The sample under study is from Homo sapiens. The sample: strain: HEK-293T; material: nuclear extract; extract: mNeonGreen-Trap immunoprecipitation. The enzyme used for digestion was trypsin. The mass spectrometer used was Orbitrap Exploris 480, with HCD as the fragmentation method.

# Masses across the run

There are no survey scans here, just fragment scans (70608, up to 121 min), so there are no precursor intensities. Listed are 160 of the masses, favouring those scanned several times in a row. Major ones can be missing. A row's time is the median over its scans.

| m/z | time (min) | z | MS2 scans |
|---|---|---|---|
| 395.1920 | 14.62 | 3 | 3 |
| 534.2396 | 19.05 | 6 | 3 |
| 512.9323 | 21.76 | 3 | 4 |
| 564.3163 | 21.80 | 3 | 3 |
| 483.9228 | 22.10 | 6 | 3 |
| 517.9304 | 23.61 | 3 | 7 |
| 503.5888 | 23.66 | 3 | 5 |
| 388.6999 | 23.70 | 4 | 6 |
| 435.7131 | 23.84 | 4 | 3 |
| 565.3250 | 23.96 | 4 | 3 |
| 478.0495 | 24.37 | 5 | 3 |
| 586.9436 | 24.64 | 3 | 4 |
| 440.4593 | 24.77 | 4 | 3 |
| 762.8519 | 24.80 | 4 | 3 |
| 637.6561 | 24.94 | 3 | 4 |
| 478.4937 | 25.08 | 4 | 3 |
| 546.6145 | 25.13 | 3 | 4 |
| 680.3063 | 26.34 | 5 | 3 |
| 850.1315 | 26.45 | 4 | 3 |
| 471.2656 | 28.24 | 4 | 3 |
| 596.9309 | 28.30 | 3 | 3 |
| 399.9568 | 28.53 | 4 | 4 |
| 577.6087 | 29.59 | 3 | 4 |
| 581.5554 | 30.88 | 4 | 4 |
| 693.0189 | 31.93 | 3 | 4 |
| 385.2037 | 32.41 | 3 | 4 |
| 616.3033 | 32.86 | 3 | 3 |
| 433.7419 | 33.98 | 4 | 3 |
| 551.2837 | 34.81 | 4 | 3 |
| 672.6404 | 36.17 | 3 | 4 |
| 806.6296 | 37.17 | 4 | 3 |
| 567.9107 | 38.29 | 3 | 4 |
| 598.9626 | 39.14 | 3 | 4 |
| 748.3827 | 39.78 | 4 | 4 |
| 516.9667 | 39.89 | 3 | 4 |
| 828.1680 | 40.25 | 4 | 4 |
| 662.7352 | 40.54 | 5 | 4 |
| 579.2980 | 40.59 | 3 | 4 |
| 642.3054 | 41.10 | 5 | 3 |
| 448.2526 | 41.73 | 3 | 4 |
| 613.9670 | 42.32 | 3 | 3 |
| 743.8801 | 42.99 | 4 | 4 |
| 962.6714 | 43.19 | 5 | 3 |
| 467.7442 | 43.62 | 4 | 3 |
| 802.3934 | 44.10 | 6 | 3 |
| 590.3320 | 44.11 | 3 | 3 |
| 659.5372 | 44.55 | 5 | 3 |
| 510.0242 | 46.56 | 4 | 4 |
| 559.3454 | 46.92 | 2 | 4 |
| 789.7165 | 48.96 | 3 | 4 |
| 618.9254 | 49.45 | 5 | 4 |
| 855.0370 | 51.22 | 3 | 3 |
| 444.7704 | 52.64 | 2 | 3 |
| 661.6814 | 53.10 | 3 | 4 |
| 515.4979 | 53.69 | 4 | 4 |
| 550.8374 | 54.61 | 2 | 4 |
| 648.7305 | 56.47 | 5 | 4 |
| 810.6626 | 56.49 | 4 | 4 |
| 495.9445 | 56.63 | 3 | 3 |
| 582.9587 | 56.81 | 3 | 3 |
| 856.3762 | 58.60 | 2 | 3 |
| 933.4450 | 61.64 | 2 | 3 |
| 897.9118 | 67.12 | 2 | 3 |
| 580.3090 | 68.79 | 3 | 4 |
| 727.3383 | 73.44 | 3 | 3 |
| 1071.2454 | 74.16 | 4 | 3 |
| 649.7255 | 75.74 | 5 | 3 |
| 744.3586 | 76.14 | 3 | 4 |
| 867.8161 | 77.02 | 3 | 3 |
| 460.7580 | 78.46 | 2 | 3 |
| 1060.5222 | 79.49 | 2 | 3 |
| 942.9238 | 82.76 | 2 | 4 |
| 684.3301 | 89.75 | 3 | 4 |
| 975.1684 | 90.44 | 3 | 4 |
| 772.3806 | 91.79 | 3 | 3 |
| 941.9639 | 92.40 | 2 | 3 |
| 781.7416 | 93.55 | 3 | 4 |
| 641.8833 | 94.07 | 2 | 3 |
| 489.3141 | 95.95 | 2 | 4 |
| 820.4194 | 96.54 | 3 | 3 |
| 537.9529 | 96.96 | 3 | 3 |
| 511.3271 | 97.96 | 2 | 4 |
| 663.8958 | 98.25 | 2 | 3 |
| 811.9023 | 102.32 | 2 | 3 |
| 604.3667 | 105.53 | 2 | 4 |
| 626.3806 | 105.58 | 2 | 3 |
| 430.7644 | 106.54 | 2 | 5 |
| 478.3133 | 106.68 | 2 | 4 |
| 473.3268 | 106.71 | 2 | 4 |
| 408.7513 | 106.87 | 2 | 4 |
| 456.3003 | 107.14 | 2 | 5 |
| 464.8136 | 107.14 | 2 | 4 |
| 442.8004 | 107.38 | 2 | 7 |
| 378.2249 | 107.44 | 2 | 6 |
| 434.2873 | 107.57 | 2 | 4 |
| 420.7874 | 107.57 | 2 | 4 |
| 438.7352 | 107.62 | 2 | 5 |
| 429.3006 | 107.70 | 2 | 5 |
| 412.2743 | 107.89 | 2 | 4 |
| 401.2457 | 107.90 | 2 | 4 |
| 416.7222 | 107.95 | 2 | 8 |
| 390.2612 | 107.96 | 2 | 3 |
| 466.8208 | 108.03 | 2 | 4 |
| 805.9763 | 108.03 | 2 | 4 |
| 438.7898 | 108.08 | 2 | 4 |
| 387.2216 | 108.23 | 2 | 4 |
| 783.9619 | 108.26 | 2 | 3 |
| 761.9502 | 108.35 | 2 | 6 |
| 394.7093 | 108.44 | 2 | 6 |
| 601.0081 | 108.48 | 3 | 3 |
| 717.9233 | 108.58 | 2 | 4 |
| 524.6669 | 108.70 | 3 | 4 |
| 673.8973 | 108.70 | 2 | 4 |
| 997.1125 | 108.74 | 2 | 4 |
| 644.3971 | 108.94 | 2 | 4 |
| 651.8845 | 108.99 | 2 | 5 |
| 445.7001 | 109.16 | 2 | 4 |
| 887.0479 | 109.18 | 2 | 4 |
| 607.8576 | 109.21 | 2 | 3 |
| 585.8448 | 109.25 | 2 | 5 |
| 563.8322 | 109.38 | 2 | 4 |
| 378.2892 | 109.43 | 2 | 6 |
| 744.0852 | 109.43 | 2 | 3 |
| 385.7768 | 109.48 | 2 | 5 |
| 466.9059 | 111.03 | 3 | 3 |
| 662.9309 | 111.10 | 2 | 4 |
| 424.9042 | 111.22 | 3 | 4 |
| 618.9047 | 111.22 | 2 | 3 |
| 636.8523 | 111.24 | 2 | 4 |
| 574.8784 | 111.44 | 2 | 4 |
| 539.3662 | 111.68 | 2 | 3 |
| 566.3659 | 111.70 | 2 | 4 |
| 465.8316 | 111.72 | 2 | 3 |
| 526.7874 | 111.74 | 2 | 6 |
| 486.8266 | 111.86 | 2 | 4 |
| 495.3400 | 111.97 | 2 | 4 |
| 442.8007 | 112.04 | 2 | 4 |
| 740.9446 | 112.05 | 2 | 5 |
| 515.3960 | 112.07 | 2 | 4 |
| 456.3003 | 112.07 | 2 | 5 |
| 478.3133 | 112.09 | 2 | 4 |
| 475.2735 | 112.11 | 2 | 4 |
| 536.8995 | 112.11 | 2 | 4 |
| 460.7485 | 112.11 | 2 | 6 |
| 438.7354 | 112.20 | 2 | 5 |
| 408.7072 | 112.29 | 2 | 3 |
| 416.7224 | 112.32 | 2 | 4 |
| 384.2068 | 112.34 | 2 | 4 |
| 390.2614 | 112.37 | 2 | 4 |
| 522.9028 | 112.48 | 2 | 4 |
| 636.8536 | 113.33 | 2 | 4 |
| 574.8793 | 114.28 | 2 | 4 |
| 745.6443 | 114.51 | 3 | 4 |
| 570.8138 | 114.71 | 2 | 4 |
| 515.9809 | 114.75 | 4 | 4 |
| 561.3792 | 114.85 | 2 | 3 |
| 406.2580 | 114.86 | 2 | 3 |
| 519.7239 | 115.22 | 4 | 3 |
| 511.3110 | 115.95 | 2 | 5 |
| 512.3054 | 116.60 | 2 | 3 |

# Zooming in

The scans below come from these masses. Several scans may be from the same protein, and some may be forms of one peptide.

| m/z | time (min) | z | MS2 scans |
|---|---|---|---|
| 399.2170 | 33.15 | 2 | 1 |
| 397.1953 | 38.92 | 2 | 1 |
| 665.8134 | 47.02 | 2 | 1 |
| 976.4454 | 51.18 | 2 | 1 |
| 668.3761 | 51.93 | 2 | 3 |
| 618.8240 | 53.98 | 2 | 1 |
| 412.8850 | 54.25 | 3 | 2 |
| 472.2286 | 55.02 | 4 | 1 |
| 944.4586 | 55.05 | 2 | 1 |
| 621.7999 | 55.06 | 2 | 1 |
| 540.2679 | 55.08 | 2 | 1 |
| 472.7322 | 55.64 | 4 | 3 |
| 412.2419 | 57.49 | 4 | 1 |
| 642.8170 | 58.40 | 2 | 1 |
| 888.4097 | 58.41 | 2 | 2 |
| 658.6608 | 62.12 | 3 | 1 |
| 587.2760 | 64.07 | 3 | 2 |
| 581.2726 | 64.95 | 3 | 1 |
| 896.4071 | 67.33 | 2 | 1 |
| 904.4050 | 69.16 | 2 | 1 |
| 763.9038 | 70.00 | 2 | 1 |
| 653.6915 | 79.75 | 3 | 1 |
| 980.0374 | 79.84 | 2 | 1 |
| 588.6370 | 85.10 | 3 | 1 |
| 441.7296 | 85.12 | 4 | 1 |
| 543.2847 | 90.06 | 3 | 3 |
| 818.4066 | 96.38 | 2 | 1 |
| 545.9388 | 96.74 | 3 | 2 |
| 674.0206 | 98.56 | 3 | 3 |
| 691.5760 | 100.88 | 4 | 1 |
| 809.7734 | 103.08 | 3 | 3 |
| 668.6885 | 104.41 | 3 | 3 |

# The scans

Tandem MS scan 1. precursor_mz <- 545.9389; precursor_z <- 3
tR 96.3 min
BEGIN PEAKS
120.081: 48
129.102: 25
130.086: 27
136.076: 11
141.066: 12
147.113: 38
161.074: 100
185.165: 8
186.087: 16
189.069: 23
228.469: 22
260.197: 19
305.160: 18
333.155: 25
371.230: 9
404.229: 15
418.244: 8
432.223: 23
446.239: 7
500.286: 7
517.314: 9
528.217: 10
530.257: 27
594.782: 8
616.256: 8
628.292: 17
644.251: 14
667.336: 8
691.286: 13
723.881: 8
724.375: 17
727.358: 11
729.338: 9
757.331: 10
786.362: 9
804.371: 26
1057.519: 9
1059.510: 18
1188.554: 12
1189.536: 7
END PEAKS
Possible sequences:
1) GMGGAFVLVLYDEIK with an aluminium ion in place of three protons (+23.958 Da); the site is not settled (confidence 20%)
2) GMGGAFVLVLYDELK with an aluminium ion in place of three protons (+23.958 Da); the site is not settled (confidence 20%)
Identified fragments for the first candidate: 120.081 -> immonium F, 129.102 -> y1-H2O, 130.086 -> y1-NH3, 136.076 -> immonium Y, 147.113 -> y1, 161.074 -> a2, 186.087 -> int(GGA), 189.069 -> b2, 260.197 -> y2, 333.155 -> int(GGAF), 691.286 -> y5, 724.375 -> y13++, 786.362 -> y6-H2O, 804.371 -> y6

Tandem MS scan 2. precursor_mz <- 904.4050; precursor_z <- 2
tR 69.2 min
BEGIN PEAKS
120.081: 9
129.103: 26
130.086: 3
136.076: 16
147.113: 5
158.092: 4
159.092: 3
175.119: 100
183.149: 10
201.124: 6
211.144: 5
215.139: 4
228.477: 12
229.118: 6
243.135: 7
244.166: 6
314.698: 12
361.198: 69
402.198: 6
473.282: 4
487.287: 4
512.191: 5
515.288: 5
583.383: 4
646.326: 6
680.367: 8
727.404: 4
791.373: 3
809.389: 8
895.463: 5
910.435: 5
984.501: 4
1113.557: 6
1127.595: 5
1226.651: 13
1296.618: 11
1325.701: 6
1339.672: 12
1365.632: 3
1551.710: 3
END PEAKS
Possible sequences:
1) KGTDIMYTGTLDC[+47.9847]WR (confidence 90%)
Identified fragments: 136.076 -> immonium Y, 158.092 -> y1-NH3, 159.092 -> immonium W, 175.119 -> y1, 201.124 -> int(DI-CO), 215.139 -> int(TL), 229.118 -> int(DI), 361.198 -> y2, 402.198 -> b4, 487.287 -> a5, 512.191 -> y3, 515.288 -> b5, 646.326 -> b6, 791.373 -> b7-H2O, 809.389 -> b7, 910.435 -> b8, 1296.618 -> b12

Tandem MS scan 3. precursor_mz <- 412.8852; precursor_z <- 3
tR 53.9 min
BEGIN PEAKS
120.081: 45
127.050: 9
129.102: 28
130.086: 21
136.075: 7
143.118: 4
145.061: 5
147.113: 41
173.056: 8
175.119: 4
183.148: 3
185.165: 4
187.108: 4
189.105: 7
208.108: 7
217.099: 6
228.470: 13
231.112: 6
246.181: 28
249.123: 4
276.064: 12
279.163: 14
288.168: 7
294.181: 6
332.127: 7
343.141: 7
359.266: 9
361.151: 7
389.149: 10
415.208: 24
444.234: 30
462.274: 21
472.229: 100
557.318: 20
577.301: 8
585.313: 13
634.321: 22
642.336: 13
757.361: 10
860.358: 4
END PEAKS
Possible sequences:
1) EFRGLGDCLVK (confidence 99%)
Identified fragments: 120.081 -> immonium F, 129.102 -> y1-H2O, 130.086 -> y1-NH3, 145.061 -> int(GD-CO), 147.113 -> y1, 173.056 -> int(GD), 189.105 -> int(CL-CO), 208.108 -> b3-H2O++, 217.099 -> int(CL), 246.181 -> y2, 249.123 -> a2, 276.064 -> int(GDC), 332.127 -> int(DCL), 359.266 -> y3, 389.149 -> int(LGDC), 415.208 -> b3-H2O, 462.274 -> y4, 472.229 -> b4-H2O, 577.301 -> y5, 585.313 -> b5-H2O, 634.321 -> y6, 642.336 -> b6-H2O, 757.361 -> b7-H2O

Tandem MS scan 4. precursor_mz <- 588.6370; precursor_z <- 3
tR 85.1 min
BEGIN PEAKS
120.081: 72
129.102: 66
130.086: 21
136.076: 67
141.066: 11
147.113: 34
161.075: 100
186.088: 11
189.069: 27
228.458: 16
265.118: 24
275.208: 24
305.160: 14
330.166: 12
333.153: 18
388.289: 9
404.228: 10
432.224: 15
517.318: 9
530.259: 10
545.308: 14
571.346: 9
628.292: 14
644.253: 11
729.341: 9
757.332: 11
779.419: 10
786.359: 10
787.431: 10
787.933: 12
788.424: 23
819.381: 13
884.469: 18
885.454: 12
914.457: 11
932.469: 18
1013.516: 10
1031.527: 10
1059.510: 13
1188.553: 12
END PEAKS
Possible sequences:
1) GMGGAFVLVLYDEIKK, carrying an aluminium ion in place of three protons (+23.958 Da) at an undetermined site (confidence 20%)
2) GMGGAFVLVLYDELKK plus an aluminium ion in place of three protons (+23.958 Da), site not determined (confidence 20%)
Identified fragments for the first candidate: 120.081 -> immonium F, 129.102 -> y1-H2O, 130.086 -> y1-NH3, 136.076 -> immonium Y, 147.113 -> y1, 161.075 -> a2, 186.088 -> int(GGA), 189.069 -> b2, 275.208 -> y2, 388.289 -> y3, 779.419 -> y14-H2O++, 788.424 -> y14++, 819.381 -> y6, 914.457 -> y7-H2O, 932.469 -> y7, 1013.516 -> y8-H2O, 1031.527 -> y8

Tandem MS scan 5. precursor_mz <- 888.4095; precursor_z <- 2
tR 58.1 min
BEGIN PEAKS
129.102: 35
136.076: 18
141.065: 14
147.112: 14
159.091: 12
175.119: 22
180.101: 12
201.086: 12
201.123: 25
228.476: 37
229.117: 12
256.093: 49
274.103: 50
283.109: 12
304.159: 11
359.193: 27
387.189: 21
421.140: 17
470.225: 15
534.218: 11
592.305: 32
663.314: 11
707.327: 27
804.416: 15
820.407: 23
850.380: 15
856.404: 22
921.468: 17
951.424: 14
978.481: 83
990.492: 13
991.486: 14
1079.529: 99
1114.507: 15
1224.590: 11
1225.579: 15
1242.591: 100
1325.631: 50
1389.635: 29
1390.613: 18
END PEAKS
Possible sequences:
1) GTDIM[+15.9949]YTGTLDCWRK (confidence 99%)
Identified fragments: 129.102 -> y1-H2O, 136.076 -> immonium Y, 141.065 -> b2-H2O, 147.112 -> y1, 159.091 -> immonium W, 201.123 -> int(DI-CO), 229.117 -> int(DI), 256.093 -> b3-H2O, 274.103 -> b3, 359.193 -> a4, 387.189 -> b4, 470.225 -> b5-CH4SO, 534.218 -> b5, 592.305 -> y4, 707.327 -> y5, 820.407 -> y6, 856.404 -> parent-CH4SO++, 921.468 -> y7, 978.481 -> y8, 1079.529 -> y9, 1224.590 -> y10-H2O, 1225.579 -> y10-NH3, 1242.591 -> y10, 1325.631 -> y11-CH4SO, 1389.635 -> y11

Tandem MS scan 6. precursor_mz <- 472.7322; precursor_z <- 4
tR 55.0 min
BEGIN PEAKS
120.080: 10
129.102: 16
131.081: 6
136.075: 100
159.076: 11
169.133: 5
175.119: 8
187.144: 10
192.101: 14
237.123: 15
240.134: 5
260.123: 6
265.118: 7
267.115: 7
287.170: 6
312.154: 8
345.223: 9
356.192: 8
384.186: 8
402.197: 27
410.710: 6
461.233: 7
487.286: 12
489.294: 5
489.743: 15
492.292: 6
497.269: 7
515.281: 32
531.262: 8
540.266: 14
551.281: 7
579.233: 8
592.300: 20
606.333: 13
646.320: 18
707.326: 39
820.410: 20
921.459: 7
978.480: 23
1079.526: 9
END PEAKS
Against scan 2, the neutral mass is about 80.10 Da heavier. The peaks in common include scan 2's b4, b5 and b6. Shifted by that mass: that scan's y3 to 592.300 (y4 here).
Possible sequences:
1) KGTDIMYTGTLDCWRK (confidence 99%)
Identified fragments: 129.102 -> y1-H2O, 131.081 -> int(GT-CO), 136.075 -> immonium Y, 159.076 -> int(GT), 237.123 -> int(YT-CO), 260.123 -> int(TGT), 265.118 -> int(YT), 287.170 -> b3, 384.186 -> b4-H2O, 402.197 -> b4, 410.710 -> y6++, 461.233 -> y7++, 487.286 -> a5, 489.294 -> y3, 489.743 -> y8++, 497.269 -> b5-H2O, 515.281 -> b5, 531.262 -> y9-H2O++, 540.266 -> y9++, 592.300 -> y4, 646.320 -> b6, 707.326 -> y5, 820.410 -> y6, 921.459 -> y7, 978.480 -> y8, 1079.526 -> y9

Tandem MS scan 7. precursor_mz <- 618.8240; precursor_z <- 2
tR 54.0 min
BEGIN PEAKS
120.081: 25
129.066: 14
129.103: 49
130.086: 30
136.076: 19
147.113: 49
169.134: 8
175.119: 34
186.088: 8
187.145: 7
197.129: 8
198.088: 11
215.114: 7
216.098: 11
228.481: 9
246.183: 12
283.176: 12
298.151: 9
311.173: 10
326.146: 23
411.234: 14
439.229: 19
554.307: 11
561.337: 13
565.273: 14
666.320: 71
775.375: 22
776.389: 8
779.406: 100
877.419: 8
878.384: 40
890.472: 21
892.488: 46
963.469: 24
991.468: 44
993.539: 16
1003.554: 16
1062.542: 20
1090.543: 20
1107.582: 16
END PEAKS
Possible sequences:
1) EFRGLGDCLVK (confidence 95%)
Identified fragments: 120.081 -> immonium F, 129.103 -> y1-H2O, 130.086 -> y1-NH3, 147.113 -> y1, 246.183 -> y2, 554.307 -> y10++, 775.375 -> b7, 878.384 -> b8, 963.469 -> a9, 991.468 -> b9, 1062.542 -> a10, 1090.543 -> b10, 1107.582 -> y10

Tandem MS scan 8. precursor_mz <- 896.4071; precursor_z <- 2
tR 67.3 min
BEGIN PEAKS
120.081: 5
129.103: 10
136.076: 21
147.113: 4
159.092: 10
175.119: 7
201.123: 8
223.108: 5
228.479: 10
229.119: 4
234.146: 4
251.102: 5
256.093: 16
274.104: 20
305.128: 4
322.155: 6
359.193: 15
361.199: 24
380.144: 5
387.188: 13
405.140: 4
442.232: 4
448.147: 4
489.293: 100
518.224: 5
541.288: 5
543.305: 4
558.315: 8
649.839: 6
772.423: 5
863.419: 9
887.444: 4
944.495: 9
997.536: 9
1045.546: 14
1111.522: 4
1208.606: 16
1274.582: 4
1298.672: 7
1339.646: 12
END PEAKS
Possible sequences:
1) GTDIMYTGTLDC[+31.9898]WRK (confidence 20%)
2) GTDIMYTGTLDCW[+31.9898]RK (confidence 15%)
Identified fragments for the first candidate: 129.103 -> y1-H2O, 136.076 -> immonium Y, 147.113 -> y1, 159.092 -> immonium W, 201.123 -> int(DI-CO), 229.119 -> int(DI), 256.093 -> b3-H2O, 274.104 -> b3, 359.193 -> a4, 387.188 -> b4, 489.293 -> y3, 518.224 -> b5, 1111.522 -> y9, 1274.582 -> y10

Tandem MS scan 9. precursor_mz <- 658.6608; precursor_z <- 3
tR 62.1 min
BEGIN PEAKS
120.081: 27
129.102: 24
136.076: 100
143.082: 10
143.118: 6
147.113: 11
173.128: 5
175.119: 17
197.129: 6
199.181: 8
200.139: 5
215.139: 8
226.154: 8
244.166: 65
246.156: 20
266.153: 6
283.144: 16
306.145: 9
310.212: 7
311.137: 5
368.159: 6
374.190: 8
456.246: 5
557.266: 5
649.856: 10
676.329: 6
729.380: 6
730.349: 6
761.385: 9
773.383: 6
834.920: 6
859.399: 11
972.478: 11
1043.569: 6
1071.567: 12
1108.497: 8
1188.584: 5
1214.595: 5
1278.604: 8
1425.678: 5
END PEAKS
Possible sequences:
1) AAYFGIYDTAKGM[+15.9949]LPDPK (confidence 99%)
Identified fragments: 120.081 -> immonium F, 129.102 -> y1-H2O, 136.076 -> immonium Y, 143.082 -> b2, 147.113 -> y1, 200.139 -> int(AK), 226.154 -> y2-H2O, 244.166 -> y2, 283.144 -> int(YF-CO), 306.145 -> b3, 311.137 -> int(YF), 368.159 -> int(YFG), 456.246 -> y4, 676.329 -> y12++, 729.380 -> y14-CH4SO++, 761.385 -> y14++, 773.383 -> y7, 834.920 -> y15++, 1188.584 -> y11

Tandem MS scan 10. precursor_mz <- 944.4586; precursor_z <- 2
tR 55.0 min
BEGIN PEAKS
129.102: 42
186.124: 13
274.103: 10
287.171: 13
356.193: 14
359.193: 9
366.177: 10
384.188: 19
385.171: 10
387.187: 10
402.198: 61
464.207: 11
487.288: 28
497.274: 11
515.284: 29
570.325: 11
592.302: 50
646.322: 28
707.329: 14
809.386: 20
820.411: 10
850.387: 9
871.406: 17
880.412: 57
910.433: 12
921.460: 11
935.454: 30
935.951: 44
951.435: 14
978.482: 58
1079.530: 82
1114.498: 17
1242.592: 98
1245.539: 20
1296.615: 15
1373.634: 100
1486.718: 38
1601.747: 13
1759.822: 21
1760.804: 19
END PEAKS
Same neutral mass as scan 6, in a different charge state and at about the same time. The peaks in common include scan 6's b5, b6, y4, y5, y6, y7, y8 and y9.
Possible sequences:
1) KGTDIMYTGTLDCWRK (confidence 99%)
Identified fragments: 129.102 -> y1-H2O, 186.124 -> b2, 274.103 -> int(GTD), 287.171 -> b3, 384.188 -> b4-H2O, 385.171 -> b4-NH3, 387.187 -> int(GTDI), 402.198 -> b4, 487.288 -> a5, 497.274 -> b5-H2O, 515.284 -> b5, 592.302 -> y4, 646.322 -> b6, 707.329 -> y5, 809.386 -> b7, 820.411 -> y6, 871.406 -> b15++, 880.412 -> y15++, 910.433 -> b8, 921.460 -> y7, 935.454 -> parent-H2O++, 935.951 -> parent-NH3++, 978.482 -> y8, 1079.530 -> y9, 1242.592 -> y10, 1296.615 -> b12, 1373.634 -> y11, 1486.718 -> y12, 1601.747 -> y13, 1759.822 -> y15

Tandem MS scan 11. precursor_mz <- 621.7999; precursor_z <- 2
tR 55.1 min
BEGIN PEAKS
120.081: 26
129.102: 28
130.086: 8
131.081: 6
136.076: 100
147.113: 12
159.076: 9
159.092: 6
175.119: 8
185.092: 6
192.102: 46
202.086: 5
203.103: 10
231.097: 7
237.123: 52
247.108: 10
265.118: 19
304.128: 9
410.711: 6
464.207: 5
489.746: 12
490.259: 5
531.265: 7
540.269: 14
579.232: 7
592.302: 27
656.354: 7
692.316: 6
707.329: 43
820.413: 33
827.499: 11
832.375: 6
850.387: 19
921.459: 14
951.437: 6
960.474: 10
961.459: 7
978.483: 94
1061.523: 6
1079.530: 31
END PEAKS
Compared with scan 6, this peptide measures about 645.31 Da lighter. Recurring here: that scan's y5, y6, y6++, y7, y8, y8++, y9 and y9++.
Possible sequences:
1) YTGTLDCWRK (confidence 99%)
Identified fragments: 129.102 -> y1-H2O, 130.086 -> y1-NH3, 131.081 -> int(TG-CO), 136.076 -> immonium Y, 147.113 -> y1, 159.076 -> int(TG), 159.092 -> immonium W, 237.123 -> a2, 247.108 -> b2-H2O, 265.118 -> b2, 304.128 -> b3-H2O, 410.711 -> y6++, 489.746 -> y8++, 531.265 -> y9-H2O++, 540.269 -> y9++, 592.302 -> y4, 707.329 -> y5, 820.413 -> y6, 921.459 -> y7, 960.474 -> y8-H2O, 961.459 -> y8-NH3, 978.483 -> y8, 1061.523 -> y9-H2O, 1079.530 -> y9

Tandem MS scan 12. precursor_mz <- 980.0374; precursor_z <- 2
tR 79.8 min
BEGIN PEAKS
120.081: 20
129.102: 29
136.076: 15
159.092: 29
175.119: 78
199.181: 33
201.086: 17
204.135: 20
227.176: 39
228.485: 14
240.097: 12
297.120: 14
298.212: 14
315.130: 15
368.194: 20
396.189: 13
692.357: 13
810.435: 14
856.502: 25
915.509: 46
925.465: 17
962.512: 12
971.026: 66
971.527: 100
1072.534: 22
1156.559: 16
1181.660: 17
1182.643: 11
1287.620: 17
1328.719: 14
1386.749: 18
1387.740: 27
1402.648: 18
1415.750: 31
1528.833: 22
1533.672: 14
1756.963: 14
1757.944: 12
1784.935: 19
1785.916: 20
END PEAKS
Possible sequences:
1) EQGVLSFWRGNLANVIR (confidence 90%)
Identified fragments: 120.081 -> immonium F, 159.092 -> immonium W, 175.119 -> y1, 240.097 -> b2-H2O, 297.120 -> b3-H2O, 315.130 -> b3, 396.189 -> b4-H2O, 856.502 -> y8, 915.509 -> y16++, 971.026 -> parent-H2O++, 971.527 -> parent-NH3++, 1181.660 -> y10-NH3, 1328.719 -> y11-NH3, 1415.750 -> y12-NH3, 1528.833 -> y13-NH3, 1784.935 -> b16
Apparently also in the isolation window: LLAEMDSQFDSTTGFLGK [z=2] - 204.135 -> y2, 227.176 -> b2, 298.212 -> b3, 810.435 -> y8, 925.465 -> y9, 1072.534 -> y10, 1287.620 -> y12, 1402.648 -> y13

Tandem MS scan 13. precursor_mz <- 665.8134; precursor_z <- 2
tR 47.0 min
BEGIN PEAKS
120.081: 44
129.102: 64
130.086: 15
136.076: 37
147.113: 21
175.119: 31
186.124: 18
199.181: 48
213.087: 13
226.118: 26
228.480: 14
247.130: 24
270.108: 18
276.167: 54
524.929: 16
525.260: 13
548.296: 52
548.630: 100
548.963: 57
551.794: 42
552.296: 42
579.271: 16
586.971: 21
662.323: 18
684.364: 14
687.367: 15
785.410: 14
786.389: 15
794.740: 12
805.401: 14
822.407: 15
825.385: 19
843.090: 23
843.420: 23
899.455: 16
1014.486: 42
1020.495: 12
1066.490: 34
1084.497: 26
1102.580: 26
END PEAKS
Possible sequences:
1) KGTDIM[+15.9949]YTGTLD (confidence 75%)
Identified fragments: 136.076 -> immonium Y, 186.124 -> b2, 247.130 -> y2, 662.323 -> b6, 825.385 -> b7, 1066.490 -> b10-H2O, 1084.497 -> b10

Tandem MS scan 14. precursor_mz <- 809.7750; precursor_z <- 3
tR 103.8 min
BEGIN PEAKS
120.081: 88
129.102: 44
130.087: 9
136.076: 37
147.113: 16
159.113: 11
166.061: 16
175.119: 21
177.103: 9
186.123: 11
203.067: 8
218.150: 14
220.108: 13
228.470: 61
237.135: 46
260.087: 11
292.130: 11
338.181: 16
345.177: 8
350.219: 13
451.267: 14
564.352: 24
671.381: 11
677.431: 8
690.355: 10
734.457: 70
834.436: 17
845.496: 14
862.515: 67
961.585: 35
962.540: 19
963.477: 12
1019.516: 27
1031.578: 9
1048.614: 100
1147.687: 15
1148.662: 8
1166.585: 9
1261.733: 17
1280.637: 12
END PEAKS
Possible sequences:
1) SDGIKGLYQGFNVSVQGIIIYR (confidence 99%)
Identified fragments: 120.081 -> immonium F, 136.076 -> immonium Y, 175.119 -> y1, 186.123 -> int(KG), 203.067 -> b2, 260.087 -> b3, 292.130 -> int(YQ), 338.181 -> y2, 451.267 -> y3, 564.352 -> y4, 671.381 -> b7, 677.431 -> y5, 690.355 -> b13++, 734.457 -> y6, 834.436 -> b8, 845.496 -> y7-NH3, 862.515 -> y7, 961.585 -> y8, 1019.516 -> b10, 1048.614 -> y9, 1147.687 -> y10, 1166.585 -> b11, 1261.733 -> y11, 1280.637 -> b12

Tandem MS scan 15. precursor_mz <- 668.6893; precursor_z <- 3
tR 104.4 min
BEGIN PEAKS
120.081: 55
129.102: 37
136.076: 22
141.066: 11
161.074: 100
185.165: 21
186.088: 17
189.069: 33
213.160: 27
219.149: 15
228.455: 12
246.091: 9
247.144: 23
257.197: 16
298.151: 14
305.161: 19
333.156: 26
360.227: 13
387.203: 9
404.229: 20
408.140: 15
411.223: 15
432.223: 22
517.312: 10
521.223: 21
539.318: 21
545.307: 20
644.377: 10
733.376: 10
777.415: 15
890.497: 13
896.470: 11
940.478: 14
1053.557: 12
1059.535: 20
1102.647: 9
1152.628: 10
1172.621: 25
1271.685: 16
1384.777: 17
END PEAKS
Possible sequences:
1) GMGGAFVLVLYDEIKKYT (confidence 99%)
Identified fragments: 120.081 -> immonium F, 136.076 -> immonium Y, 161.074 -> a2, 185.165 -> int(VL-CO), 186.088 -> int(GGA), 189.069 -> b2, 213.160 -> int(VL), 219.149 -> int(FV-CO), 246.091 -> b3, 247.144 -> int(FV), 257.197 -> int(KK), 333.156 -> int(GGAF), 360.227 -> int(FVL), 408.140 -> int(YDE), 411.223 -> y3, 521.223 -> b6, 539.318 -> y4, 733.376 -> b8, 896.470 -> y7, 1059.535 -> y8, 1172.621 -> y9, 1271.685 -> y10, 1384.777 -> y11

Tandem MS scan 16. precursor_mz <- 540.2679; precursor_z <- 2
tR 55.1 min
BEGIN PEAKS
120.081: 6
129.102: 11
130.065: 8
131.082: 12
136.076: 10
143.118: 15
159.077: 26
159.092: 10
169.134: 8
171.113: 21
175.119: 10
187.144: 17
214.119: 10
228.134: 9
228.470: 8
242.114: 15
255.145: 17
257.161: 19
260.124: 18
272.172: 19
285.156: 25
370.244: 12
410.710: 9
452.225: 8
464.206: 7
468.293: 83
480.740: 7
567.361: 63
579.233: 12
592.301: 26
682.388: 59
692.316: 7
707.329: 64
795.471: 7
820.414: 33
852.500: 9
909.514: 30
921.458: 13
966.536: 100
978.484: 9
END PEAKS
Compared with scan 11, the neutral mass is about 163.06 Da lighter. Shared peaks include that scan's y4, y5, y6, y6++, y7 and y8.
Possible sequences:
1) TGTLDCWRK (confidence 99%)
Identified fragments: 129.102 -> y1-H2O, 131.082 -> a2, 159.077 -> b2, 159.092 -> immonium W, 242.114 -> b3-H2O, 260.124 -> b3, 410.710 -> y6++, 452.225 -> y7-H2O++, 480.740 -> y8-H2O++, 592.301 -> y4, 707.329 -> y5, 820.414 -> y6, 921.458 -> y7, 978.484 -> y8

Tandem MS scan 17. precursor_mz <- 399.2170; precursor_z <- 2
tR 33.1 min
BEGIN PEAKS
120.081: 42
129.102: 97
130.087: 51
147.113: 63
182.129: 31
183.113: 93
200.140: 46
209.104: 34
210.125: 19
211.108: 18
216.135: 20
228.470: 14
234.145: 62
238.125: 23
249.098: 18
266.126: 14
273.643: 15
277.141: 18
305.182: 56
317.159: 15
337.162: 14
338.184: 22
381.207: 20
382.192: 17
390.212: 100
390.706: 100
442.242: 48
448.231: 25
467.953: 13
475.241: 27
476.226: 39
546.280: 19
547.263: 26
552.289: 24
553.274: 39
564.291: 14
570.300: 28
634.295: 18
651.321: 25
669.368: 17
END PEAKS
Possible sequences:
1) QVQHASK (confidence 99%)
Identified fragments: 129.102 -> y1-H2O, 130.087 -> y1-NH3, 147.113 -> y1, 200.140 -> a2, 209.104 -> int(HA), 210.125 -> b2-H2O, 211.108 -> b2-NH3, 216.135 -> y2-H2O, 234.145 -> y2, 238.125 -> b4-H2O++, 266.126 -> int(QH), 273.643 -> b5-H2O++, 277.141 -> y5-NH3++, 305.182 -> y3, 317.159 -> b6-H2O++, 337.162 -> int(QHA), 338.184 -> b3-H2O, 390.212 -> parent-H2O++, 390.706 -> parent-NH3++, 442.242 -> y4, 475.241 -> b4-H2O, 476.226 -> b4-NH3, 546.280 -> b5-H2O, 547.263 -> b5-NH3, 552.289 -> y5-H2O, 553.274 -> y5-NH3, 564.291 -> b5, 570.300 -> y5, 634.295 -> b6-NH3, 651.321 -> b6, 669.368 -> y6

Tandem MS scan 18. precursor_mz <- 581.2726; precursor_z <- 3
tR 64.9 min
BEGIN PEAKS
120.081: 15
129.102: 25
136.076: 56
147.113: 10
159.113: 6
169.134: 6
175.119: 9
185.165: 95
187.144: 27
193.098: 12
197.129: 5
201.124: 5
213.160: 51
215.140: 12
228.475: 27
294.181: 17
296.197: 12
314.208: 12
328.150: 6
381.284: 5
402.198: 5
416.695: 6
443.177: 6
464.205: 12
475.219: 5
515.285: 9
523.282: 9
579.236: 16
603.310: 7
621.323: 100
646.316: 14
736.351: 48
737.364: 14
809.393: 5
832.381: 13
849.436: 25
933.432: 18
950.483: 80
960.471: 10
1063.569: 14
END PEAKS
Compared with scan 2, the neutral mass is about 66.00 Da lighter. Shared peaks include scan 2's b4, b5, b6, b7 and y1.
Possible sequences:
1) KGTDIMYTGT[-18.0106]LDCWR (confidence 80%)
Identified fragments: 136.076 -> immonium Y, 175.119 -> y1, 402.198 -> b4, 416.695 -> y7++, 464.205 -> y3, 475.219 -> b9-H2O++, 515.285 -> b5, 579.236 -> y4, 646.316 -> b6, 809.393 -> b7, 832.381 -> y7, 933.432 -> y8

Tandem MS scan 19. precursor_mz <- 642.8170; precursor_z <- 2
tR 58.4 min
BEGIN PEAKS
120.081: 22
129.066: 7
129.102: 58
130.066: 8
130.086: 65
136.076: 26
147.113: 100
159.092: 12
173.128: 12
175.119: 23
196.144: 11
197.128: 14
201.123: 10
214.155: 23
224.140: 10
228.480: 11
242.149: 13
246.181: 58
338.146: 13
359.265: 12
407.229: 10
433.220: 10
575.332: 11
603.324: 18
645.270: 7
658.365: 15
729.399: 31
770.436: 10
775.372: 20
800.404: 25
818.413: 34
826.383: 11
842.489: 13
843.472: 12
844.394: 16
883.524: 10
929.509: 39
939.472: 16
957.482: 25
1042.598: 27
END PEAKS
Relative to scan 3, this peptide measures about 47.99 Da heavier. Shared peaks include that scan's y1, y2 and y3.
Possible sequences:
1) EFRGLGDC[+47.9847]LVK (confidence 90%)
Identified fragments: 120.081 -> immonium F, 129.102 -> y1-H2O, 130.086 -> y1-NH3, 147.113 -> y1, 246.181 -> y2, 359.265 -> y3, 433.220 -> b3, 575.332 -> a5, 603.324 -> b5, 775.372 -> b7

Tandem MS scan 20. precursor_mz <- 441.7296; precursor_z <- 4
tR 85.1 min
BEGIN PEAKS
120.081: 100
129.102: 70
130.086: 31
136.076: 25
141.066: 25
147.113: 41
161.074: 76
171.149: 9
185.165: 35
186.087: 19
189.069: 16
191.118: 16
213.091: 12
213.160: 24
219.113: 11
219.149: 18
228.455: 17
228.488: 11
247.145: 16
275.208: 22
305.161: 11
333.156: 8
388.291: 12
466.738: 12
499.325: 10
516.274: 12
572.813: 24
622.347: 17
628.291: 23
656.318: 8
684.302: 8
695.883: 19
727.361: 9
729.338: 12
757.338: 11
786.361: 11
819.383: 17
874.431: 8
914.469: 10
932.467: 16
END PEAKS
Possible sequences:
1) GMGGAFVLVLYDEIKK and an aluminium ion in place of three protons (+23.958 Da), position not fixed by the fragments (confidence 45%)
2) GMGGAFVLVLYDELKK with an aluminium ion in place of three protons (+23.958 Da) (unlocalised) (confidence 45%)
Identified fragments for the first candidate: 120.081 -> immonium F, 129.102 -> y1-H2O, 130.086 -> y1-NH3, 136.076 -> immonium Y, 147.113 -> y1, 161.074 -> a2, 185.165 -> int(VL-CO), 186.087 -> int(GGA), 189.069 -> b2, 191.118 -> int(AF-CO), 213.160 -> int(VL), 219.113 -> int(AF), 219.149 -> int(FV-CO), 247.145 -> int(FV), 275.208 -> y2, 333.156 -> int(GGAF), 388.291 -> y3, 466.738 -> y7++, 499.325 -> y4-H2O, 516.274 -> y8++, 572.813 -> y9++, 622.347 -> y10++, 656.318 -> y5, 695.883 -> y11++, 819.383 -> y6, 932.467 -> y7

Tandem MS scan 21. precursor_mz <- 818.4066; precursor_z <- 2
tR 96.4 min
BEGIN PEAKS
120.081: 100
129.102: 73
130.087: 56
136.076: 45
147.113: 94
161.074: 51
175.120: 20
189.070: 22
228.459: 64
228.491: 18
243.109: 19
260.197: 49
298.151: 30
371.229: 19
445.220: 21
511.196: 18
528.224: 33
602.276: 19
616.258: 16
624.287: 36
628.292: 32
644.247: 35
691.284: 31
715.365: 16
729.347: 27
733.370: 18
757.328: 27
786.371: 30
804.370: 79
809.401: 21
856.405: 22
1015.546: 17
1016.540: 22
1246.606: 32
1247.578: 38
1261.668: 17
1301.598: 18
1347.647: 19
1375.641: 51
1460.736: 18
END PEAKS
Possible sequences:
1) GMGGAFVLVLYDEIK with an aluminium ion in place of three protons (+23.958 Da); the site is not settled (confidence 45%)
2) GMGGAFVLVLYDELK, carrying an aluminium ion in place of three protons (+23.958 Da) at an undetermined site (confidence 45%)
Identified fragments for the first candidate: 120.081 -> immonium F, 129.102 -> y1-H2O, 130.087 -> y1-NH3, 136.076 -> immonium Y, 147.113 -> y1, 161.074 -> a2, 189.070 -> b2, 260.197 -> y2, 371.229 -> y3-H2O, 511.196 -> y4-NH3, 528.224 -> y4, 602.276 -> b7-H2O, 691.284 -> y5, 715.365 -> b8-H2O, 733.370 -> b8, 786.371 -> y6-H2O, 804.370 -> y6, 809.401 -> parent-H2O++, 1016.540 -> y8, 1247.578 -> b12

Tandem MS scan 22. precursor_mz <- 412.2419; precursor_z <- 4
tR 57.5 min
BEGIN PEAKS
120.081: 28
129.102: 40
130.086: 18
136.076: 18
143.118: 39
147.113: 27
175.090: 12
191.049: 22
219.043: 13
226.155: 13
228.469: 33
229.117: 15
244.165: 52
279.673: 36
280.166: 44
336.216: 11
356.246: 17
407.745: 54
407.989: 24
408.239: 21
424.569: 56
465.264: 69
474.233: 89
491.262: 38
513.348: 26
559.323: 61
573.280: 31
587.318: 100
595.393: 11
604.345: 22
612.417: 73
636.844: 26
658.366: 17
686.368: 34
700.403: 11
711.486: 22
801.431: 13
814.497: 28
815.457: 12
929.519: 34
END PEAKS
Possible sequences:
1) QYK[+14.0157]GIIDCVVRIPK (confidence 85%)
Identified fragments: 129.102 -> y1-H2O, 130.086 -> y1-NH3, 136.076 -> immonium Y, 147.113 -> y1, 191.049 -> int(DC-CO), 219.043 -> int(DC), 226.155 -> y2-H2O, 229.117 -> int(ID), 244.165 -> y2, 356.246 -> y6++, 407.745 -> y7++, 407.989 -> parent-NH3++++, 408.239 -> parent-NH3++++ 13C, 465.264 -> y8++, 474.233 -> b4-NH3, 491.262 -> b4, 513.348 -> y4, 587.318 -> b5-NH3, 595.393 -> y5-NH3, 604.345 -> b5, 612.417 -> y5, 636.844 -> b11-NH3++, 700.403 -> b6-NH3, 711.486 -> y6, 814.497 -> y7, 929.519 -> y8

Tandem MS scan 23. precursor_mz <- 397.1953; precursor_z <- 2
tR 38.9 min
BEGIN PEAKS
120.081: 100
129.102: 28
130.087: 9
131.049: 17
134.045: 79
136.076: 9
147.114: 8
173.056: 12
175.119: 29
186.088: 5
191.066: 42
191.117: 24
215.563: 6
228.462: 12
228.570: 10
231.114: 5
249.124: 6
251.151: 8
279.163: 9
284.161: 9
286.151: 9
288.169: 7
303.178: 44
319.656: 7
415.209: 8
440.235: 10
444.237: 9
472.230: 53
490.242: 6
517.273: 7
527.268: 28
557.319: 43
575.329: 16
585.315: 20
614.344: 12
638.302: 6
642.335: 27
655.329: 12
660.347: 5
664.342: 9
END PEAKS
Possible sequences:
1) EFRGLGD (confidence 99%)
Identified fragments: 120.081 -> immonium F, 134.045 -> y1, 173.056 -> y2-H2O, 191.066 -> y2, 249.124 -> a2, 415.209 -> b3-H2O, 472.230 -> b4-H2O, 490.242 -> b4, 517.273 -> y5, 585.315 -> b5-H2O, 642.335 -> b6-H2O, 660.347 -> b6, 664.342 -> y6

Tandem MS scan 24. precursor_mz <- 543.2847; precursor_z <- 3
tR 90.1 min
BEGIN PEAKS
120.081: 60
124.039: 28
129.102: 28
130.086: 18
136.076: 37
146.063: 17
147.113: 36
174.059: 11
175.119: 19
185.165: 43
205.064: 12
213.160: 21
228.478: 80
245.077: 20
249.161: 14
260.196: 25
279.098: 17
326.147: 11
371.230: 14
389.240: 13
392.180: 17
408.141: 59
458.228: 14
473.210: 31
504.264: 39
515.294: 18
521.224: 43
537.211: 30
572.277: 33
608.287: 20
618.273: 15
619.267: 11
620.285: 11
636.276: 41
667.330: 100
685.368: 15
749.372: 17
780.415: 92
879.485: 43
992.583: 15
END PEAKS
Possible sequences:
1) GM[+15.9949]GGAFVLVLYDEIK (confidence 50%)
2) GM[+15.9949]GGAFVLVLYDELK (confidence 50%)
Identified fragments for the first candidate: 120.081 -> immonium F, 129.102 -> y1-H2O, 130.086 -> y1-NH3, 136.076 -> immonium Y, 147.113 -> y1, 185.165 -> int(VL-CO), 205.064 -> b2, 213.160 -> int(VL), 245.077 -> int(DE), 260.196 -> y2, 279.098 -> int(YD), 326.147 -> b5-CH4SO, 371.230 -> y3-H2O, 389.240 -> y3, 392.180 -> int(LYD), 408.141 -> int(YDE), 504.264 -> y4, 521.224 -> int(LYDE), 537.211 -> b6, 608.287 -> a7, 618.273 -> b7-H2O, 636.276 -> b7, 667.330 -> y5, 685.368 -> b8-CH4SO, 749.372 -> b8, 780.415 -> y6, 879.485 -> y7, 992.583 -> y8

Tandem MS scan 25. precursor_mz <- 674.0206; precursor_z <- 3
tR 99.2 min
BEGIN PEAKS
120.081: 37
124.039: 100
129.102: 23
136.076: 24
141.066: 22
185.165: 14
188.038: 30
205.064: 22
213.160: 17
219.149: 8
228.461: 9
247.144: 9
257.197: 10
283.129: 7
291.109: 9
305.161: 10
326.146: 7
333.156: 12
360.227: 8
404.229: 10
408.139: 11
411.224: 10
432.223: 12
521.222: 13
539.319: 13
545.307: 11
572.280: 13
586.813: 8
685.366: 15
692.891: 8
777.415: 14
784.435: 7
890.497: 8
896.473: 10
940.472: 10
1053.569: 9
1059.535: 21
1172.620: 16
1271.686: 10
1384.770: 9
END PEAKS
Relative to scan 15, the neutral mass is about 15.99 Da heavier. The peaks in common include that scan's y3, y4, y7, y8, y9, y10 and y11. Moved by the same mass: scan 15's b2 to 205.064.
Possible sequences:
1) GM[+15.9949]GGAFVLVLYDEIKKYT (confidence 99%)
Identified fragments: 120.081 -> immonium F, 136.076 -> immonium Y, 141.066 -> b2-CH4SO, 205.064 -> b2, 283.129 -> y2, 326.146 -> b5-CH4SO, 333.156 -> int(GGAF), 360.227 -> int(FVL), 408.139 -> int(YDE), 411.224 -> y3, 521.222 -> int(LYDE), 539.319 -> y4, 572.280 -> b7-CH4SO, 586.813 -> y9++, 685.366 -> b8-CH4SO, 692.891 -> y11++, 784.435 -> b9-CH4SO, 896.473 -> y7, 1059.535 -> y8, 1172.620 -> y9, 1271.686 -> y10, 1384.770 -> y11

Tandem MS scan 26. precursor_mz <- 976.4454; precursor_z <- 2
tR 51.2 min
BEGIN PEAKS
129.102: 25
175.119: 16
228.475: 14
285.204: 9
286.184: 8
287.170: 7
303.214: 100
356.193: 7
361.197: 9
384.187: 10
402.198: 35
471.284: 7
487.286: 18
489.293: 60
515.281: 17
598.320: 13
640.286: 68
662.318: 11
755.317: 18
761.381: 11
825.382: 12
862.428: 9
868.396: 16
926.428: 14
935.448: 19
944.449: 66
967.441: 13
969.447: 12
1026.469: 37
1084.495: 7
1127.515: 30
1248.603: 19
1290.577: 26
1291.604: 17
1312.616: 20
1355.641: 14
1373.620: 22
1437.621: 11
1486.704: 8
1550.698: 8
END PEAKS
Compared with scan 10, this peptide measures about 63.97 Da heavier. Recurring here: that scan's b3, b4 and b5. Moved by the same mass: that scan's y11 to 1437.621, y12 to 1550.698.
Possible sequences:
1) KGTDIM[+15.9949]YTGTLDC[+47.9847]WRK (confidence 90%)
Identified fragments: 129.102 -> y1-H2O, 285.204 -> y2-H2O, 286.184 -> y2-NH3, 287.170 -> b3, 303.214 -> y2, 384.187 -> b4-H2O, 402.198 -> b4, 471.284 -> y3-H2O, 487.286 -> a5, 489.293 -> y3, 515.281 -> b5, 598.320 -> b6-CH4SO, 640.286 -> y4, 662.318 -> b6, 755.317 -> y5, 761.381 -> b7-CH4SO, 825.382 -> b7, 862.428 -> b8-CH4SO, 868.396 -> y6, 926.428 -> b8, 944.449 -> parent-CH4SO++, 967.441 -> parent-H2O++, 969.447 -> y7, 1026.469 -> y8, 1084.495 -> b10, 1127.515 -> y9, 1248.603 -> b12-CH4SO, 1290.577 -> y10, 1312.616 -> b12, 1373.620 -> y11-CH4SO, 1437.621 -> y11, 1486.704 -> y12-CH4SO, 1550.698 -> y12

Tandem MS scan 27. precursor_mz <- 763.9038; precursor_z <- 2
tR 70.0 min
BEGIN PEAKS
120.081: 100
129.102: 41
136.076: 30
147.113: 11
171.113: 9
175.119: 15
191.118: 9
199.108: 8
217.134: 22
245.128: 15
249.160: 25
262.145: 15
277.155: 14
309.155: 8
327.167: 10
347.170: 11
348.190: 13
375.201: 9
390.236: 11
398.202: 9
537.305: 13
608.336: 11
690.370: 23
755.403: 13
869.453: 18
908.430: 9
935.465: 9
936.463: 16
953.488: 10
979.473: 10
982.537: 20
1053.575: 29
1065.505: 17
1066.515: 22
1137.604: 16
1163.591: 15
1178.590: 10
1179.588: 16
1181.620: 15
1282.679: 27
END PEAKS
Possible sequences:
1) FPTQALNFAFKDK (confidence 99%)
Identified fragments: 120.081 -> immonium F, 129.102 -> y1-H2O, 147.113 -> y1, 171.113 -> int(PT-CO), 199.108 -> int(PT), 217.134 -> a2, 245.128 -> b2, 309.155 -> int(PTQ-H2O), 327.167 -> int(PTQ), 375.201 -> int(LNF), 390.236 -> y3, 398.202 -> int(PTQA), 537.305 -> y4, 608.336 -> y5, 690.370 -> y12++, 755.403 -> y6, 869.453 -> y7, 982.537 -> y8, 1053.575 -> y9, 1282.679 -> y11

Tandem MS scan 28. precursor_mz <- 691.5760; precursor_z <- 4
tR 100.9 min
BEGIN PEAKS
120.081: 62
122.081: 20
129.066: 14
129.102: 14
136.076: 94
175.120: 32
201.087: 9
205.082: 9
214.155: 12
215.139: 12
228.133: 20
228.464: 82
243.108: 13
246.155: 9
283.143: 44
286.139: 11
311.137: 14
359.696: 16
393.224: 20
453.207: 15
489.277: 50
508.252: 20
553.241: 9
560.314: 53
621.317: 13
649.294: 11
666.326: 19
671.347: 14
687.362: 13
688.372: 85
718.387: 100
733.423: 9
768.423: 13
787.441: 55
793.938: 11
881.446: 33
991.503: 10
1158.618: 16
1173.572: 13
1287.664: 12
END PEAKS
Possible sequences: no confident match

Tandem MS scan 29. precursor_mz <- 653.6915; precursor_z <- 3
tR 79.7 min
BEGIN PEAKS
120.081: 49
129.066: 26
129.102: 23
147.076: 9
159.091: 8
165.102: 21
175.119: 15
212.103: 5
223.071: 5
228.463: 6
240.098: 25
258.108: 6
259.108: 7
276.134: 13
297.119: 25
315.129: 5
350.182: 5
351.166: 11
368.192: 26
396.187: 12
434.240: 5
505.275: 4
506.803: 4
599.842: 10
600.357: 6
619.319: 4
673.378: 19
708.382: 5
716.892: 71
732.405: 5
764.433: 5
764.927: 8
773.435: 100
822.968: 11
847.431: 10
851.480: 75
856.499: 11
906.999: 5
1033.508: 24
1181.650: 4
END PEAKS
The same neutral mass as scan 12, in a different charge state and at about the same time. Recurring here: scan 12's b3, y1 and y8.
Possible sequences:
1) EQGVLSFWRGNLANVIR (confidence 99%)
Identified fragments: 120.081 -> immonium F, 159.091 -> immonium W, 175.119 -> y1, 240.098 -> b2-H2O, 258.108 -> b2, 297.119 -> b3-H2O, 315.129 -> b3, 396.187 -> b4-H2O, 506.803 -> y9++, 599.842 -> y10++, 673.378 -> y11++, 708.382 -> y12-NH3++, 716.892 -> y12++, 764.433 -> y13-H2O++, 764.927 -> y13-NH3++, 773.435 -> y13++, 822.968 -> y14++, 851.480 -> y15++, 856.499 -> y8, 906.999 -> y16-NH3++, 1181.650 -> y10-NH3

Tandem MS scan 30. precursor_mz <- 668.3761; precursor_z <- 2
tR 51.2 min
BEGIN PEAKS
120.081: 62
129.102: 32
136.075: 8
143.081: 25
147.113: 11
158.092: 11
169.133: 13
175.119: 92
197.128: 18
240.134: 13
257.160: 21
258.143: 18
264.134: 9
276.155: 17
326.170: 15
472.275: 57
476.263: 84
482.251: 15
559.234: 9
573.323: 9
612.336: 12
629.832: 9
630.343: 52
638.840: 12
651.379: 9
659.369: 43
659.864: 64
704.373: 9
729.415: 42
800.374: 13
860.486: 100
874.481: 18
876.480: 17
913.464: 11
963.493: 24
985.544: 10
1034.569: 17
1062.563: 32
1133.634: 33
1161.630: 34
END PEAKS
Possible sequences:
1) QYK[+42.0470]GIIDCVVR (confidence 80%)
Identified fragments: 136.075 -> immonium Y, 158.092 -> y1-NH3, 175.119 -> y1, 257.160 -> y2-NH3, 264.134 -> a2, 476.263 -> y4, 482.251 -> b8++, 659.369 -> parent-H2O++, 659.864 -> parent-NH3++, 704.373 -> y6, 860.486 -> b7, 874.481 -> y8, 963.493 -> b8, 1034.569 -> a9, 1062.563 -> b9, 1133.634 -> a10, 1161.630 -> b10

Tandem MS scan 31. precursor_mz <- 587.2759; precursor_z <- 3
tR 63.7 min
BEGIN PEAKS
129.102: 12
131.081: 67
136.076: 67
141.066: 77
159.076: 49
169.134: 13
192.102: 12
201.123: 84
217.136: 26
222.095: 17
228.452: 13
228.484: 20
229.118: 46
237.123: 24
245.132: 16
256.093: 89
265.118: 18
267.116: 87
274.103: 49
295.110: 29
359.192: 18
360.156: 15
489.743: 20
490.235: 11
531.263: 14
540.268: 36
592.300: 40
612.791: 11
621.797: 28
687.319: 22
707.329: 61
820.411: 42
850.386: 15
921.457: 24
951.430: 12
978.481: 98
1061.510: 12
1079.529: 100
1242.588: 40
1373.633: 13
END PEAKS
Relative to scan 5, the neutral mass is about 16.00 Da lighter. The peaks in common include scan 5's b3, y4, y5, y6, y7, y8, y9 and y10. Shifted by that mass: scan 5's y11 to 1373.633.
Possible sequences:
1) GTDIMYTGTLDCWRK (confidence 99%)
Identified fragments: 129.102 -> y1-H2O, 131.081 -> a2, 136.076 -> immonium Y, 141.066 -> b2-H2O, 159.076 -> b2, 201.123 -> int(DI-CO), 217.136 -> int(IM-CO), 229.118 -> int(DI), 237.123 -> int(YT-CO), 245.132 -> int(IM), 256.093 -> b3-H2O, 265.118 -> int(YT), 267.116 -> int(MY-CO), 274.103 -> b3, 295.110 -> int(MY), 360.156 -> int(DIM), 489.743 -> y8++, 531.263 -> y9-H2O++, 540.268 -> y9++, 592.300 -> y4, 612.791 -> y10-H2O++, 621.797 -> y10++, 687.319 -> y11++, 707.329 -> y5, 820.411 -> y6, 921.457 -> y7, 978.481 -> y8, 1061.510 -> y9-H2O, 1079.529 -> y9, 1242.588 -> y10, 1373.633 -> y11

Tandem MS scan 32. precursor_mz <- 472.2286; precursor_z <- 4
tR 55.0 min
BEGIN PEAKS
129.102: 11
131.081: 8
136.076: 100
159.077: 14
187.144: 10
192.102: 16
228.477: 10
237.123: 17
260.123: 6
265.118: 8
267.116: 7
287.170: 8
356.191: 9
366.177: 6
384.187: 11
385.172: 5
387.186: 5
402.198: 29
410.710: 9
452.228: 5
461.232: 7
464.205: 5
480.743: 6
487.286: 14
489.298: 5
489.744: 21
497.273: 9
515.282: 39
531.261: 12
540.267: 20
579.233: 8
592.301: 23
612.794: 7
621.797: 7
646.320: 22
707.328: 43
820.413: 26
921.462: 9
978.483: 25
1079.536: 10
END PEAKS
Compared with scan 6, this peptide measures about 2.01 Da lighter. Shared peaks include that scan's y4, y5, y6, y6++, y7, y7++, y8 and y8++.
Possible sequences:
1) KGTDIM[+15.9949]YT[-18.0106]GTLDCWRK (confidence 65%)
2) KGTD[-18.0106]IM[+15.9949]YTGTLDCWRK (confidence 10%)
Identified fragments for the first candidate: 129.102 -> y1-H2O, 131.081 -> int(GT-CO), 136.076 -> immonium Y, 159.077 -> int(GT), 287.170 -> b3, 384.187 -> b4-H2O, 385.172 -> b4-NH3, 387.186 -> int(GTDI), 402.198 -> b4, 410.710 -> y6++, 452.228 -> y7-H2O++, 461.232 -> y7++, 480.743 -> y8-H2O++, 487.286 -> a5, 489.298 -> y3, 489.744 -> y8++, 497.273 -> b5-H2O, 515.282 -> b5, 531.261 -> y9++, 592.301 -> y4, 612.794 -> y10++, 707.328 -> y5, 820.413 -> y6, 921.462 -> y7, 978.483 -> y8

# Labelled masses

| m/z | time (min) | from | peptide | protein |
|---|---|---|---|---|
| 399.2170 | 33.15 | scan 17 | QVQHASK | SLC25A5 (or a close relative) |
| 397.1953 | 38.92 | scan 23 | EFRGLGD | SLC25A5 (or a close relative) |
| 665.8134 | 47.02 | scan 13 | KGTDIM[+15.9949]YTGTLD (uncertain) | SLC25A5, if the peptide is right |
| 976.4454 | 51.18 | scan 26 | KGTDIM[+15.9949]YTGTLDC[+47.9847]WRK | SLC25A5 |
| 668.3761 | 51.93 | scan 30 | QYK[+42.0470]GIIDCVVR (uncertain) | SLC25A5 (or a close relative), if the peptide is right |
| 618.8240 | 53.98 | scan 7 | EFRGLGDCLVK | SLC25A5 (or a close relative) |
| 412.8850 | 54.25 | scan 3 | EFRGLGDCLVK | SLC25A5 (or a close relative) |
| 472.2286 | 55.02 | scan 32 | KGTDIM[+15.9949]YT[-18.0106]GTLDCWRK (uncertain) | SLC25A5, if the peptide is right |
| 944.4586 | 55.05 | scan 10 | KGTDIMYTGTLDCWRK | SLC25A5 |
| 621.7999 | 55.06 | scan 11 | YTGTLDCWRK | SLC25A5 |
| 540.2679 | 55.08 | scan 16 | TGTLDCWRK | SLC25A5 |
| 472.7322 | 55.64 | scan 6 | KGTDIMYTGTLDCWRK | SLC25A5 |
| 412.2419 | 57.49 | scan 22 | QYK[+14.0157]GIIDCVVRIPK | SLC25A5 (or a close relative) |
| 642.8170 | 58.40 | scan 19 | EFRGLGDC[+47.9847]LVK | SLC25A5 (or a close relative) |
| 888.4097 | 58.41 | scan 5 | GTDIM[+15.9949]YTGTLDCWRK | SLC25A5 |
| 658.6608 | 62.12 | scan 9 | AAYFGIYDTAKGM[+15.9949]LPDPK | SLC25A5 |
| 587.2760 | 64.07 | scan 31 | GTDIMYTGTLDCWRK | SLC25A5 |
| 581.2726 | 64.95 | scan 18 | KGTDIMYTGT[-18.0106]LDCWR (uncertain) | SLC25A5, if the peptide is right |
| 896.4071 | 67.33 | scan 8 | GTDIMYTGTLDC[+31.9898]WRK (only a guess) | SLC25A5, if the peptide is right |
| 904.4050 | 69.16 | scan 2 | KGTDIMYTGTLDC[+47.9847]WR | SLC25A5 |
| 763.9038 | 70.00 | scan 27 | FPTQALNFAFKDK | SLC25A5 (or a close relative) |
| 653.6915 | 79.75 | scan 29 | EQGVLSFWRGNLANVIR | SLC25A5 (or a close relative) |
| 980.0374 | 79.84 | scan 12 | EQGVLSFWRGNLANVIR | SLC25A5 (or a close relative) |
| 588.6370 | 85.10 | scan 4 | GMGGAFVLVLYDEIKK, carrying an aluminium ion in place of three protons (+23.958 Da) at an undetermined site (only a guess) | SLC25A5 (or a close relative), if the peptide is right |
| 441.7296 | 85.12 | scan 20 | GMGGAFVLVLYDEIKK, carrying an aluminium ion in place of three protons (+23.958 Da) at an undetermined site (I or L uncertain) | SLC25A5 (or a close relative) |
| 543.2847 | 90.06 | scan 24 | GM[+15.9949]GGAFVLVLYDEIK (I or L uncertain) | SLC25A5 (or a close relative) |
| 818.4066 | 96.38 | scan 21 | GMGGAFVLVLYDEIK, carrying an aluminium ion in place of three protons (+23.958 Da) at an undetermined site (I or L uncertain) | SLC25A5 (or a close relative) |
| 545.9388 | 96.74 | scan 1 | GMGGAFVLVLYDEIK + an aluminium ion in place of three protons (+23.958 Da) (site open) (only a guess) | SLC25A5 (or a close relative), if the peptide is right |
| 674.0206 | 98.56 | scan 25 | GM[+15.9949]GGAFVLVLYDEIKKYT | SLC25A5 |
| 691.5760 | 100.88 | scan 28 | unassigned | - |
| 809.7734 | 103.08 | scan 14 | SDGIKGLYQGFNVSVQGIIIYR | SLC25A5 |
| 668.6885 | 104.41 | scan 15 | GMGGAFVLVLYDEIKKYT | SLC25A5 |

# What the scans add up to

- Scans 2, 3, 5, 6, 7, 9, 10, 11, 12, 14, 15, 16, 17, 19, 20, 21, 22, 23, 24, 25, 26, 27, 29 and 31: 16 peptides of ADP/ATP translocase 2 (SLC25A5, P05141). These scans cover residues 37-43, 50-80, 82-94, 153-163, 167-206, 245-260 and 281-298 of its 298 residues. 8 of the peptides could also come from a close relative. Scans 1, 4, 8, 13, 18, 30 and 32 may belong here too.